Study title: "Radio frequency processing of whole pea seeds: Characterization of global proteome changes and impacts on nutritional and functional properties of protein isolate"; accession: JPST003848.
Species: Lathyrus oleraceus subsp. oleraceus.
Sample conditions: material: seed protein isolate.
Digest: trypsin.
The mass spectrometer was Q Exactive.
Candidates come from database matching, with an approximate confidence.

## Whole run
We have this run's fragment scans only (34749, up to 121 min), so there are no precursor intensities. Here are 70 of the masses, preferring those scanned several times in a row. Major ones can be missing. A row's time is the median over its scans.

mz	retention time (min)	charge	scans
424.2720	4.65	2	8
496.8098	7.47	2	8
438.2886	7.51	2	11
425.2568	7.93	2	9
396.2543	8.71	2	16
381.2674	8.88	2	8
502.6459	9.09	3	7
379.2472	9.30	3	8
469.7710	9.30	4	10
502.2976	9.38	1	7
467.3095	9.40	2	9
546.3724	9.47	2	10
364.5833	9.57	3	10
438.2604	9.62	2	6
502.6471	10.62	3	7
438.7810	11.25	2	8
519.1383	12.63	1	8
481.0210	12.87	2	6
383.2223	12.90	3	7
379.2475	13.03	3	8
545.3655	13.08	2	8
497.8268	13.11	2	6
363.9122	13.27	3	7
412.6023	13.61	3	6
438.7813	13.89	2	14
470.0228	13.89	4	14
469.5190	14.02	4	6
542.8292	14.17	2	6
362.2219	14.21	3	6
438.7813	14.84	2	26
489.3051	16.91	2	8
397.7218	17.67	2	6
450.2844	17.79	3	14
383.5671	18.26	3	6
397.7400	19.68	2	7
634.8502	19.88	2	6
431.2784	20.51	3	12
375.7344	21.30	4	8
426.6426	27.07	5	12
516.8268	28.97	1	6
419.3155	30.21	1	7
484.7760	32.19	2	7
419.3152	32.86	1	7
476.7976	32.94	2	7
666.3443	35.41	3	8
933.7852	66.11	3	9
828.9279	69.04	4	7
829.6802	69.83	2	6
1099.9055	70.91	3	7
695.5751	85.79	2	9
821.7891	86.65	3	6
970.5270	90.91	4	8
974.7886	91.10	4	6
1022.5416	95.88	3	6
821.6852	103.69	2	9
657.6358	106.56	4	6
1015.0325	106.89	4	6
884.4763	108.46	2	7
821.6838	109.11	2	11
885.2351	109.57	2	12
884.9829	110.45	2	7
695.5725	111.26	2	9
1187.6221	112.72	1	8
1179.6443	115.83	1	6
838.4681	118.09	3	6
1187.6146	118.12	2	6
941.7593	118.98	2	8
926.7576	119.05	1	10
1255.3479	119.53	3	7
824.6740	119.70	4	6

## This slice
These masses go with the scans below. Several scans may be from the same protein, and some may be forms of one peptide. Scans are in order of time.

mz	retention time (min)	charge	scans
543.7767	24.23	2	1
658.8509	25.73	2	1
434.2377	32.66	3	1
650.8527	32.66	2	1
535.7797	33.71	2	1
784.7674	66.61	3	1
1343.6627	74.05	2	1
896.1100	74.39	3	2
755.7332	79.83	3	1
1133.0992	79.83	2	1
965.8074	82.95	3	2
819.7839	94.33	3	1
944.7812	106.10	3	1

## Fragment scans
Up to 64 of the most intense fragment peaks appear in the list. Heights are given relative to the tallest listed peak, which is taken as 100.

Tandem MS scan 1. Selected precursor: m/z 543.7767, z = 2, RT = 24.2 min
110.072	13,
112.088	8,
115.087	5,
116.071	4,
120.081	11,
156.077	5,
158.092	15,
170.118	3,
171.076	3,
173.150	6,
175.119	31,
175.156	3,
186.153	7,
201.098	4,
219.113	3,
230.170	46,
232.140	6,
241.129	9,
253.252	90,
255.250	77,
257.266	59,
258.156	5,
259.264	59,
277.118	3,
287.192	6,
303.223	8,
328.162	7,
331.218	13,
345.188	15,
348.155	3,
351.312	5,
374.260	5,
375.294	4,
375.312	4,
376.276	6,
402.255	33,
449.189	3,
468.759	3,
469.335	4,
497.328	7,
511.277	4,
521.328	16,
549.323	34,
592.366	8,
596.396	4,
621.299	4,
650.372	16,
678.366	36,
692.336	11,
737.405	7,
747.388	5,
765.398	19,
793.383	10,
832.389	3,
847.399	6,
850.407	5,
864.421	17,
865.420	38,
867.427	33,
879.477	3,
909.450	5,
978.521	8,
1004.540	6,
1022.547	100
Rank 1: [+229.1629]-TAFESM[+15.9949]R (98%)
Protein: EF-hand domain-containing protein (KIW84_044709, A0A9D4XIE0)
What each peak is: 112.09 immonium R-NH3; 120.08 immonium F; 158.09 y1-NH3; 175.12 y1; 230.17 intact tag; 258.16 y2-CH4SO; 303.22 a1; 331.22 b1; 345.19 y3-CH4SO; 348.16 internal-AFE; 374.26 a2; 402.26 b2; 521.33 a3; 549.32 b3; 621.30 y5-CH4SO; 650.37 a4; 678.37 b4; 692.34 y6-CH4SO; 737.41 a5; 747.39 b5-H2O; 765.40 b5

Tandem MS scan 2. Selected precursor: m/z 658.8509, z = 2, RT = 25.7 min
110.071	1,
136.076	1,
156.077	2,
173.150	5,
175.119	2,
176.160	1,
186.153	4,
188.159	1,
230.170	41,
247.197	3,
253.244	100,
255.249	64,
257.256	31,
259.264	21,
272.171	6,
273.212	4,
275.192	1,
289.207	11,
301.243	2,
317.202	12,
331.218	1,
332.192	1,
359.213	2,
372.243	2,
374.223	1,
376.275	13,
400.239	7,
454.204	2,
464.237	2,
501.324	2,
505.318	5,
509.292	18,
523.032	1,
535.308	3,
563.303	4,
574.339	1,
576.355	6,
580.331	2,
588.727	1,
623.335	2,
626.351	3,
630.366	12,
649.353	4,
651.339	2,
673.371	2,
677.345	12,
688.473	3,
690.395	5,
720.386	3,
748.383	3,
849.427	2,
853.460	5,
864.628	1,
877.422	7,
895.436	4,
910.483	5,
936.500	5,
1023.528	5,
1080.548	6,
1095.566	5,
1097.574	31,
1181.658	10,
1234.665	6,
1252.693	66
Rank 1: [+229.1629]-SM[+15.9949]YNAEK[+229.1629] (90%)
Protein: 40S ribosomal protein S15a-1 (KIW84_071294, A0A9D4VJ20)
What each peak is: 136.08 immonium Y; 230.17 intact tag; 289.21 a1; 317.20 b1; 376.28 y1; 400.24 b2-CH4SO; 464.24 b2; 505.32 y2; 563.30 b3-CH4SO; 576.36 y3; 673.37 y4-NH3; 677.35 b4-CH4SO; 690.40 y4; 748.38 b5-CH4SO; 853.46 y5; 877.42 b6-CH4SO; 936.50 y6-CH4SO

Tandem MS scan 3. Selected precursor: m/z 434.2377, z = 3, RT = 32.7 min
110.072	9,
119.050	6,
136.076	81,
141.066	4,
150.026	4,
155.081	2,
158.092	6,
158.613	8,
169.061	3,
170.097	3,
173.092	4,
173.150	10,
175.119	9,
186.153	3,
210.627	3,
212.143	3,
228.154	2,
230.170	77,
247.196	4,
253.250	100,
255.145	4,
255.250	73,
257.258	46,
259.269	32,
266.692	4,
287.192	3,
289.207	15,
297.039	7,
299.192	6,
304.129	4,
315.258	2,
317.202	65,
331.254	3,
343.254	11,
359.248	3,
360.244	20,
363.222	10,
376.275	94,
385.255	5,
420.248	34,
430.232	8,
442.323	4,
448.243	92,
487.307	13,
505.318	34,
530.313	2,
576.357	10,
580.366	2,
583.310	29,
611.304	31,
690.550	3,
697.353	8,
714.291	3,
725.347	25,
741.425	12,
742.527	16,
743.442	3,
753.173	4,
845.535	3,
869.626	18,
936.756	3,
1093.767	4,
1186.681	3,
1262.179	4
Against scan 2, the neutral mass is about 16.00 Da lighter. The peaks in common include that scan's b1, y1, y2 and y3. Moved by the same mass: that scan's b2 to 448.24.
Rank 1: [+229.1629]-SMYNAEK[+229.1629] (98%)
Protein: 40S ribosomal protein S15a-1 (KIW84_071294, A0A9D4VJ20)
What each peak is: 136.08 immonium Y; 230.17 intact tag; 289.21 a1; 317.20 b1; 359.25 y1-NH3; 376.28 y1; 420.25 a2; 430.23 b2-H2O; 448.24 b2; 487.31 y2-H2O; 505.32 y2; 576.36 y3; 583.31 a3; 611.30 b3; 697.35 a4; 725.35 b4

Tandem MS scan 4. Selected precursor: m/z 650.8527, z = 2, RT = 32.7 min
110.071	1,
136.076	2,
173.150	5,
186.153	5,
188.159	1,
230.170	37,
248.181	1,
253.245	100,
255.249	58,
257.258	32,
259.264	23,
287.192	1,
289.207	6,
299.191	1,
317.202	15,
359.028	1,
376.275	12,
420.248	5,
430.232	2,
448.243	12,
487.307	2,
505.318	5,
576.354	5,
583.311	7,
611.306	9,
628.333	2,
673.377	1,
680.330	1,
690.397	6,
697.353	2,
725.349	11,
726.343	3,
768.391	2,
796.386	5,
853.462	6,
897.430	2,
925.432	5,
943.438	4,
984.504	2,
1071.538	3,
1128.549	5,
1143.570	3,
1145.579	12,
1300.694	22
The same neutral mass as scan 3, at another charge and at about the same time. The peaks in common include scan 3's b1, b2, b3, b4, y1, y2 and y3.
Rank 1: [+229.1629]-SMYNAEK[+229.1629] (99%)
Protein: 40S ribosomal protein S15a-1 (KIW84_071294, A0A9D4VJ20)
What each peak is: 136.08 immonium Y; 230.17 intact tag; 289.21 a1; 317.20 b1; 376.28 y1; 420.25 a2; 430.23 b2-H2O; 448.24 b2; 487.31 y2-H2O; 505.32 y2; 576.35 y3; 583.31 a3; 611.31 b3; 673.38 y4-NH3; 690.40 y4; 697.35 a4; 725.35 b4; 768.39 a5; 796.39 b5; 853.46 y5; 897.43 a6; 925.43 b6; 984.50 y6; 1300.69 precursor

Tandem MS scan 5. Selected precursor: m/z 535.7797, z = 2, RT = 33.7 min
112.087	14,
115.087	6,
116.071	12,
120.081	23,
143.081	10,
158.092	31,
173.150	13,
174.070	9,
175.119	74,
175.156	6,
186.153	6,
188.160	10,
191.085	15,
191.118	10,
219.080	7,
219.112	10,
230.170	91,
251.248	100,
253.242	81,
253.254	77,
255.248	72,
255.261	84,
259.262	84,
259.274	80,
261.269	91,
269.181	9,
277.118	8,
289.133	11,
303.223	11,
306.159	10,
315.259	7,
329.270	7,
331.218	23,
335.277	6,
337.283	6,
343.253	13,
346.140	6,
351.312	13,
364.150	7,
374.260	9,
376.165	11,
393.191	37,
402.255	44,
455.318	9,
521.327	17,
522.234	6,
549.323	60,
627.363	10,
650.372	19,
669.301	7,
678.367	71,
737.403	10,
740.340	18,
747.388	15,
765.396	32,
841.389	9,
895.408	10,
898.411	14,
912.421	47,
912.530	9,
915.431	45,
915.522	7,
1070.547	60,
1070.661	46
Against scan 1, this peptide measures about 15.99 Da lighter. Shared peaks include that scan's b1, b2, b3, b4, b5 and y1.
Rank 1: [+229.1629]-TAFESMR (99%)
Protein: EF-hand domain-containing protein (KIW84_044709, A0A9D4XIE0)
What each peak is: 112.09 immonium R-NH3; 120.08 immonium F; 158.09 y1-NH3; 175.12 y1; 230.17 intact tag; 289.13 y2-NH3; 303.22 a1; 306.16 y2; 331.22 b1; 346.14 internal-FES-H2O; 364.15 internal-FES; 374.26 a2; 376.17 y3-NH3; 393.19 y3; 402.26 b2; 521.33 a3; 522.23 y4; 549.32 b3; 650.37 a4; 669.30 y5; 678.37 b4; 737.40 a5; 740.34 y6; 747.39 b5-H2O; 765.40 b5; 1070.55 precursor

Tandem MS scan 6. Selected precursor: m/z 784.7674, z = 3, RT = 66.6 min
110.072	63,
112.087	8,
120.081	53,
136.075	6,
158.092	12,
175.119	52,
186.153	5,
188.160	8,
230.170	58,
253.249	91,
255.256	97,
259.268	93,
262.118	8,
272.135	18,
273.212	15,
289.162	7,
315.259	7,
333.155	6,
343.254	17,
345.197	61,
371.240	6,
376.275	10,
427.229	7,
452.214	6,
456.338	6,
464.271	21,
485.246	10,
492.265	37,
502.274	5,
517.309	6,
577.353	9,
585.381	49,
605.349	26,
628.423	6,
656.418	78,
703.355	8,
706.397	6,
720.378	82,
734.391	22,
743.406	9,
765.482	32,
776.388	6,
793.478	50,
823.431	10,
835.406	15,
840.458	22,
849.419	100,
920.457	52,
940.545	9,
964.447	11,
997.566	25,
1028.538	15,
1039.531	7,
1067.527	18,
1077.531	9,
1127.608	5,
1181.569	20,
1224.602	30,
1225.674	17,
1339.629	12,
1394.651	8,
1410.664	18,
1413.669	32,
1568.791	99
Rank 1: [+229.1629]-LIEAHFGIDVSTPPEQLTR (99%)
Protein: EF-hand domain-containing protein (KIW84_044709, A0A9D4XIE0)
What each peak is: 110.07 immonium H; 112.09 immonium R-NH3; 120.08 immonium F; 158.09 y1-NH3; 175.12 y1; 230.17 intact tag; 315.26 a1; 343.25 b1; 371.24 y3-H2O; 452.21 internal-PPEQ; 456.34 b2; 517.31 y4; 585.38 b3; 628.42 a4; 656.42 b4; 706.40 b11 2+; 743.41 y6; 765.48 a5; 793.48 b5; 823.43 y7-NH3; 840.46 y7; 940.55 b6; 997.57 b7; 1028.54 y9; 1127.61 y10; 1225.67 b9
Further peaks fit a co-eluting peptide: [+229.1629]-DFLEDAFNVNR, 2+, precursor 784.90. Ions: 289.16 y2; 492.27 b2; 502.27 y4; 605.35 b3; 720.38 y6; 734.39 b4; 835.41 y7; 849.42 b5; 920.46 b6; 964.45 y8; 1067.53 b7; 1077.53 y9; 1181.57 b8; 1224.60 y10

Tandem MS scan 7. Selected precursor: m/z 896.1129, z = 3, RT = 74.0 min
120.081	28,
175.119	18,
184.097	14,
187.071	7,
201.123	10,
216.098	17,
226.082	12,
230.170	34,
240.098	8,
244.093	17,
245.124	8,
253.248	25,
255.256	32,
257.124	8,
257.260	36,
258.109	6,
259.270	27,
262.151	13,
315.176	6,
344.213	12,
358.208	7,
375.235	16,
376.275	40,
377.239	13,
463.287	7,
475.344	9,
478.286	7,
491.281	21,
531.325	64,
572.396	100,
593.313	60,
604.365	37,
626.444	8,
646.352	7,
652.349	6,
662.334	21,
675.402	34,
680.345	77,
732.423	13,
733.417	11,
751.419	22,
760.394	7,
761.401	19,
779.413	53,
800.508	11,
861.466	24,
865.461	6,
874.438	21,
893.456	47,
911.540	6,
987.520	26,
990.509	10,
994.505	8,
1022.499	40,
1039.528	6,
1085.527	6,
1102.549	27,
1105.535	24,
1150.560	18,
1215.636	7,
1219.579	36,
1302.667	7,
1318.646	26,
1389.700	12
Rank 1: [+229.1629]-FTDSVNEQFSSLDLNNDGVLSR (99%)
Protein: EF-hand domain-containing protein (KIW84_044709, A0A9D4XIE0)
What each peak is: 120.08 immonium F; 175.12 y1; 201.12 internal-SL; 216.10 internal-NE-CO; 226.08 internal-NE-H2O; 230.17 intact tag; 240.10 internal-EQ-H2O; 244.09 internal-NE; 245.12 y2-NH3; 258.11 internal-EQ; 262.15 y2; 358.21 y3-NH3; 375.24 y3; 377.24 b1; 478.29 b2; 531.33 y5; 593.31 b3; 646.35 y6; 652.35 a4; 662.33 b4-H2O; 680.35 b4; 751.42 a5; 760.39 y7; 761.40 b5-H2O; 779.41 b5; 865.46 a6; 874.44 y8; 893.46 b6; 987.52 y9; 994.51 a7; 1022.50 b7; 1085.53 y10-NH3; 1102.55 y10; 1150.56 b8; 1215.64 y11; 1302.67 y12; 1389.70 y13

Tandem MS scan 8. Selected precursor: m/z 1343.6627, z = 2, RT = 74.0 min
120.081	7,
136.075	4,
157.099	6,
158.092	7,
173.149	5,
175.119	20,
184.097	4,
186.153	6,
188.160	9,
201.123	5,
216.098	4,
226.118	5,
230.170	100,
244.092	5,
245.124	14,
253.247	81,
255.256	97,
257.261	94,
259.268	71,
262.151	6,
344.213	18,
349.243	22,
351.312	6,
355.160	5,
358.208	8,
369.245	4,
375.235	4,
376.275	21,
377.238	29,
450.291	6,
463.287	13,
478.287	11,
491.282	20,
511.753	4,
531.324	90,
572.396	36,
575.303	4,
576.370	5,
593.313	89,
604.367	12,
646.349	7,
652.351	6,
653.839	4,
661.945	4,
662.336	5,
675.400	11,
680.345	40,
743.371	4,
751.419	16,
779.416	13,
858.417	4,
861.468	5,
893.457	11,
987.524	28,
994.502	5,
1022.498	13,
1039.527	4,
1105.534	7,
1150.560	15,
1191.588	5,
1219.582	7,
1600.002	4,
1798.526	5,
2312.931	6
The same neutral mass as scan 7, at another charge and at about the same time. The peaks in common include that scan's b7, b8, y1, y2, y3, y5, y6 and y9.
Rank 1: [+229.1629]-FTDSVNEQFSSLDLNNDGVLSR (99%)
Protein: EF-hand domain-containing protein (KIW84_044709, A0A9D4XIE0)
What each peak is: 120.08 immonium F; 158.09 y1-NH3; 175.12 y1; 230.17 intact tag; 245.12 y2-NH3; 262.15 y2; 349.24 a1; 358.21 y3-NH3; 375.24 y3; 377.24 b1; 450.29 a2; 478.29 b2; 531.32 y5; 575.30 b3-H2O; 593.31 b3; 646.35 y6; 652.35 a4; 662.34 b4-H2O; 680.35 b4; 743.37 y7-NH3; 751.42 a5; 779.42 b5; 893.46 b6; 987.52 y9; 994.50 a7; 1022.50 b7; 1150.56 b8

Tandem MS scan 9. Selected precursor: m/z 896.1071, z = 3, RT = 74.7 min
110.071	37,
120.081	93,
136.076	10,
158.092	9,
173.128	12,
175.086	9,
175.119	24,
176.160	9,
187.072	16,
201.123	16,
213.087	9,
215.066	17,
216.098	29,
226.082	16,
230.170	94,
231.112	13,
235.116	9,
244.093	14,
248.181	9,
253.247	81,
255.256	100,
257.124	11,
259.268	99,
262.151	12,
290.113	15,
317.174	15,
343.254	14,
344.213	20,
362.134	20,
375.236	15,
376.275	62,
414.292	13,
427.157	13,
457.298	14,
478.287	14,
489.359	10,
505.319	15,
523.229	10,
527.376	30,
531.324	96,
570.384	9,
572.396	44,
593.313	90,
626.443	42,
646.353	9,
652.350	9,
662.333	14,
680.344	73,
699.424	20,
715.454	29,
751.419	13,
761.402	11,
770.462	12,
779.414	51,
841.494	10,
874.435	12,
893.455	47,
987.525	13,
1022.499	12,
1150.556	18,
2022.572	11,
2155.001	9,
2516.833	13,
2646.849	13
The same neutral mass as scan 8, at another charge. Recurring here: scan 8's b7, b8, y1, y2, y3, y5, y6 and y9.
Rank 1: [+229.1629]-FTDSVNEQFSSLDLNNDGVLSR (99%)
Protein: EF-hand domain-containing protein (KIW84_044709, A0A9D4XIE0)
What each peak is: 120.08 immonium F; 158.09 y1-NH3; 175.12 y1; 230.17 intact tag; 262.15 y2; 375.24 y3; 478.29 b2; 531.32 y5; 593.31 b3; 646.35 y6; 652.35 a4; 662.33 b4-H2O; 680.34 b4; 751.42 a5; 761.40 b5-H2O; 779.41 b5; 874.44 y8; 893.46 b6; 987.53 y9; 1022.50 b7; 1150.56 b8

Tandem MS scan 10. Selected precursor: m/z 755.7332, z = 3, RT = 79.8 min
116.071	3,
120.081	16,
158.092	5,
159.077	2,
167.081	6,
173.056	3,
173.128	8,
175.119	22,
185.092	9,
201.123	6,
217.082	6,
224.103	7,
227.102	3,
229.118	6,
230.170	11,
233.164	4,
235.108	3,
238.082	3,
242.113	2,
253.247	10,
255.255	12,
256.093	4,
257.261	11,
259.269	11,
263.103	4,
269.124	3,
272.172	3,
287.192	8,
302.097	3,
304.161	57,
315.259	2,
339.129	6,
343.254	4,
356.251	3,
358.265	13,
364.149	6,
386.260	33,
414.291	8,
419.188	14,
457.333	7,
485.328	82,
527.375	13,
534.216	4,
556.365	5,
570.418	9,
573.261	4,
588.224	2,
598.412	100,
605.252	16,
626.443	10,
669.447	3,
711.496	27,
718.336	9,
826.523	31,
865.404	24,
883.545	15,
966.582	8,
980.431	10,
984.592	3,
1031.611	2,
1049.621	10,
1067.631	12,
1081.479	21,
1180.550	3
Rank 1: [+229.1629]-GVVIIDGTTVTDFIADDER (99%)
Protein: EF-hand domain-containing protein (KIW84_044709, A0A9D4XIE0)
What each peak is: 120.08 immonium F; 158.09 y1-NH3; 159.08 internal-GT; 173.06 internal-DG; 173.13 internal-TV-CO; 175.12 y1; 201.12 internal-TV; 217.08 internal-TD; 229.12 internal-ID; 230.17 intact tag; 235.11 internal-DF-CO; 263.10 internal-DF; 287.19 b1; 302.10 internal-ADD; 304.16 y2; 358.27 a2; 364.15 internal-TDF; 386.26 b2; 419.19 y3; 457.33 a3; 485.33 b3; 534.22 y4; 570.42 a4; 588.22 y5-NH3; 598.41 b4; 605.25 y5; 711.50 b5; 718.34 y6; 826.52 b6; 865.40 y7; 883.55 b7; 966.58 b8-H2O; 980.43 y8; 984.59 b8; 1067.63 b9-H2O; 1081.48 y9; 1180.55 y10

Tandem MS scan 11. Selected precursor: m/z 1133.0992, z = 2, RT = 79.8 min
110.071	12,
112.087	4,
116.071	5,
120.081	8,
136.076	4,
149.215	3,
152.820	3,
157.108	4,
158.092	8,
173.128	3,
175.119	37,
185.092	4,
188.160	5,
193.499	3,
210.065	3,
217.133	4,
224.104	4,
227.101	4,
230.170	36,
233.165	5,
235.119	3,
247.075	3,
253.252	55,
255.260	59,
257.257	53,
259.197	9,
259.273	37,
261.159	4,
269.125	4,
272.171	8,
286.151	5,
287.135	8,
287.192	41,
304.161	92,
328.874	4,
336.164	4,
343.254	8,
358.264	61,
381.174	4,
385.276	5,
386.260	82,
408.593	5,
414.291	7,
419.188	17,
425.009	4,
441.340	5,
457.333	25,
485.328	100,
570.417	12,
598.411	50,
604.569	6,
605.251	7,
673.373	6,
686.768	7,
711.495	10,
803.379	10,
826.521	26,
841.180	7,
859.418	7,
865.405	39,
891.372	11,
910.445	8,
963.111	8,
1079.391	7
Same neutral mass as scan 10, at another charge and at about the same time. Recurring here: that scan's b4, b5, b6, y1, y2, y3, y5 and y7.
Rank 1: [+229.1629]-GVVIIDGTTVTDFIADDER (99%)
Protein: EF-hand domain-containing protein (KIW84_044709, A0A9D4XIE0)
What each peak is: 112.09 immonium R-NH3; 120.08 immonium F; 157.11 y1-H2O; 158.09 y1-NH3; 175.12 y1; 230.17 intact tag; 233.17 internal-FI-CO; 259.20 a1; 261.16 internal-FI; 286.15 y2-H2O; 287.14 y2-NH3; 287.19 b1; 304.16 y2; 358.26 a2; 386.26 b2; 419.19 y3; 457.33 a3; 485.33 b3; 570.42 a4; 598.41 b4; 605.25 y5; 711.50 b5; 826.52 b6; 865.41 y7

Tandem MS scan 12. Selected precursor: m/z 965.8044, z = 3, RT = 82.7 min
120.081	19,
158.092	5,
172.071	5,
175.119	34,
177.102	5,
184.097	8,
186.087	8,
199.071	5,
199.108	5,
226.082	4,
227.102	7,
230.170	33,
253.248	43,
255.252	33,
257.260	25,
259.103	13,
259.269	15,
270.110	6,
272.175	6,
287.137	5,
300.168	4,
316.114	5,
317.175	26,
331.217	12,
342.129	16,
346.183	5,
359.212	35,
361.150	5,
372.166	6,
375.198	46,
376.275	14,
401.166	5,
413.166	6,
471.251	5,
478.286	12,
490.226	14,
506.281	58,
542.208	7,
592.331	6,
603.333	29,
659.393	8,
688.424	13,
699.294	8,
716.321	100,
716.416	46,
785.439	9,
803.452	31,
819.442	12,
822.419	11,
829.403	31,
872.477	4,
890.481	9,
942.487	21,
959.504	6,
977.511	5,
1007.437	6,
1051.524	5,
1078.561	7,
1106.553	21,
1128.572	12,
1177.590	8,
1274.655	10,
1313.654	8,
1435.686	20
Rank 1: [+229.1629]-EFPISSSEASNGFGQWLLPEDAER (99%)
Protein: ubiquitinyl hydrolase 1 (KIW84_076758, A0A9D4W0P8)
What each peak is: 120.08 immonium F; 158.09 y1-NH3; 172.07 internal-NG; 175.12 y1; 186.09 internal-GQ; 199.11 internal-PE-CO; 227.10 internal-PE; 230.17 intact tag; 259.10 internal-SNG; 272.18 internal-WL-CO; 287.14 y2-NH3; 300.17 internal-WL; 316.11 internal-EDA; 331.22 a1; 342.13 internal-PED; 359.21 b1; 372.17 internal-GQW; 375.20 y3; 413.17 internal-PEDA; 478.29 a2; 490.23 y4; 506.28 b2; 542.21 internal-PEDAE; 603.33 b3; 688.42 a4; 699.29 y6-NH3; 716.32 y6; 716.42 b4; 785.44 b5-H2O; 803.45 b5; 829.40 y7; 872.48 b6-H2O; 890.48 b6; 942.49 y8; 959.50 b7-H2O; 977.51 b7; 1078.56 a8; 1106.55 b8; 1128.57 y9; 1177.59 b9; 1313.65 y11; 1435.69 b12

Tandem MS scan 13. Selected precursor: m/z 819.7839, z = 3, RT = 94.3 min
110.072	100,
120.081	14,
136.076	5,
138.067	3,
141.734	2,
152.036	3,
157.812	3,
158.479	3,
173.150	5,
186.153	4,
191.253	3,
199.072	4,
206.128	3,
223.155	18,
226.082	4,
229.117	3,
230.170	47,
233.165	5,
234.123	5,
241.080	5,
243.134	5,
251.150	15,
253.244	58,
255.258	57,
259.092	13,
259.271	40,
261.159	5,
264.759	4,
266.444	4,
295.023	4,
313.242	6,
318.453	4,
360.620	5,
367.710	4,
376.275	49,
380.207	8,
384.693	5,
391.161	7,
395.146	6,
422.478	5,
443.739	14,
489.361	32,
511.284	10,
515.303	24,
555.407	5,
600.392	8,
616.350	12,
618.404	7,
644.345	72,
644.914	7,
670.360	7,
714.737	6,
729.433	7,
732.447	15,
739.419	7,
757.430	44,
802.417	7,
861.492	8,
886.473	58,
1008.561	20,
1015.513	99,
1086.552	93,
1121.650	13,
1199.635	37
Rank 1: [+229.1629]-GVEEIEEALHLFENELK[+229.1629] (99%)
Protein: glutathione transferase (KIW84_034320, A0A9D5B4E1)
What each peak is: 110.07 immonium H; 120.08 immonium F; 223.16 internal-LH-CO; 229.12 internal-VE; 230.17 intact tag; 233.17 internal-LF-CO; 241.08 internal-EE-H2O; 243.13 internal-EI; 251.15 internal-LH; 259.09 internal-EE; 261.16 internal-LF; 376.28 y1; 391.16 internal-FEN; 489.36 y2; 515.30 b3; 600.39 y3-H2O; 616.35 a4; 618.40 y3; 644.35 b4; 729.43 a5; 732.45 y4; 739.42 b5-H2O; 757.43 b5; 861.49 y5; 886.47 b6; 1008.56 y6; 1015.51 b7; 1086.55 b8; 1121.65 y7; 1199.64 b9

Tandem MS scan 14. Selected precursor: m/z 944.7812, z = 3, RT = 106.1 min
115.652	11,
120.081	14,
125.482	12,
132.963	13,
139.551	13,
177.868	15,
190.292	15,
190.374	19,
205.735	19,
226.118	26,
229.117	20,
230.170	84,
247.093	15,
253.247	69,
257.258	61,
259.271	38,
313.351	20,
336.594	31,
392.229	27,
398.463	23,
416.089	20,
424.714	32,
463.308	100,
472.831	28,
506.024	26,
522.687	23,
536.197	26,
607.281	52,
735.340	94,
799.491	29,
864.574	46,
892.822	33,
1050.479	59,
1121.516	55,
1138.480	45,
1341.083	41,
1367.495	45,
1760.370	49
Rank 1: [+229.1629]-LC[+45.9877]DQISDAILDAC[+45.9877]LEQDSDSK[+229.1629] (90%)
Protein: S-adenosylmethionine synthase (KIW84_040778, A0A9D4X7Z6)
What each peak is: 230.17 intact tag; 463.31 y2; 607.28 b3; 735.34 b4; 1050.48 b7; 1121.52 b8

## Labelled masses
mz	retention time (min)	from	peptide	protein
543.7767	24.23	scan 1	[+229.1629]-TAFESM[+15.9949]R	EF-hand domain-containing protein (A0A9D4XIE0)
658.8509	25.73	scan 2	[+229.1629]-SM[+15.9949]YNAEK[+229.1629]	40S ribosomal protein S15a-1 (A0A9D4VJ20)
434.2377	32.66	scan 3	[+229.1629]-SMYNAEK[+229.1629]	40S ribosomal protein S15a-1 (A0A9D4VJ20)
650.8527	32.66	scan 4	[+229.1629]-SMYNAEK[+229.1629]	40S ribosomal protein S15a-1 (A0A9D4VJ20)
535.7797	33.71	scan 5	[+229.1629]-TAFESMR	EF-hand domain-containing protein (A0A9D4XIE0)
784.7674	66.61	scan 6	[+229.1629]-LIEAHFGIDVSTPPEQLTR	EF-hand domain-containing protein (A0A9D4XIE0)
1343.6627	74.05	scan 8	[+229.1629]-FTDSVNEQFSSLDLNNDGVLSR	EF-hand domain-containing protein (A0A9D4XIE0)
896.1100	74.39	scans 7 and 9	[+229.1629]-FTDSVNEQFSSLDLNNDGVLSR	EF-hand domain-containing protein (A0A9D4XIE0)
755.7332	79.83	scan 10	[+229.1629]-GVVIIDGTTVTDFIADDER	EF-hand domain-containing protein (A0A9D4XIE0)
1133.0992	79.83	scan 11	[+229.1629]-GVVIIDGTTVTDFIADDER	EF-hand domain-containing protein (A0A9D4XIE0)
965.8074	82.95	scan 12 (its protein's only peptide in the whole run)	[+229.1629]-EFPISSSEASNGFGQWLLPEDAER	ubiquitinyl hydrolase 1 (A0A9D4W0P8) (rests on one peptide)
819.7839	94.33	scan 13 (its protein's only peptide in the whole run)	[+229.1629]-GVEEIEEALHLFENELK[+229.1629]	glutathione transferase (A0A9D5B4E1) (rests on one peptide)
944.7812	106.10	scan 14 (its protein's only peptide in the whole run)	[+229.1629]-LC[+45.9877]DQISDAILDAC[+45.9877]LEQDSDSK[+229.1629]	S-adenosylmethionine synthase (A0A9D4X7Z6) (rests on one peptide)

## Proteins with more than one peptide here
- Scans 1, 5, 6, 7, 8, 9, 10 and 11: 4 peptides of EF-hand domain-containing protein (KIW84_044709, A0A9D4XIE0). These scans cover residues 2-42 and 47-72 of its 141 residues.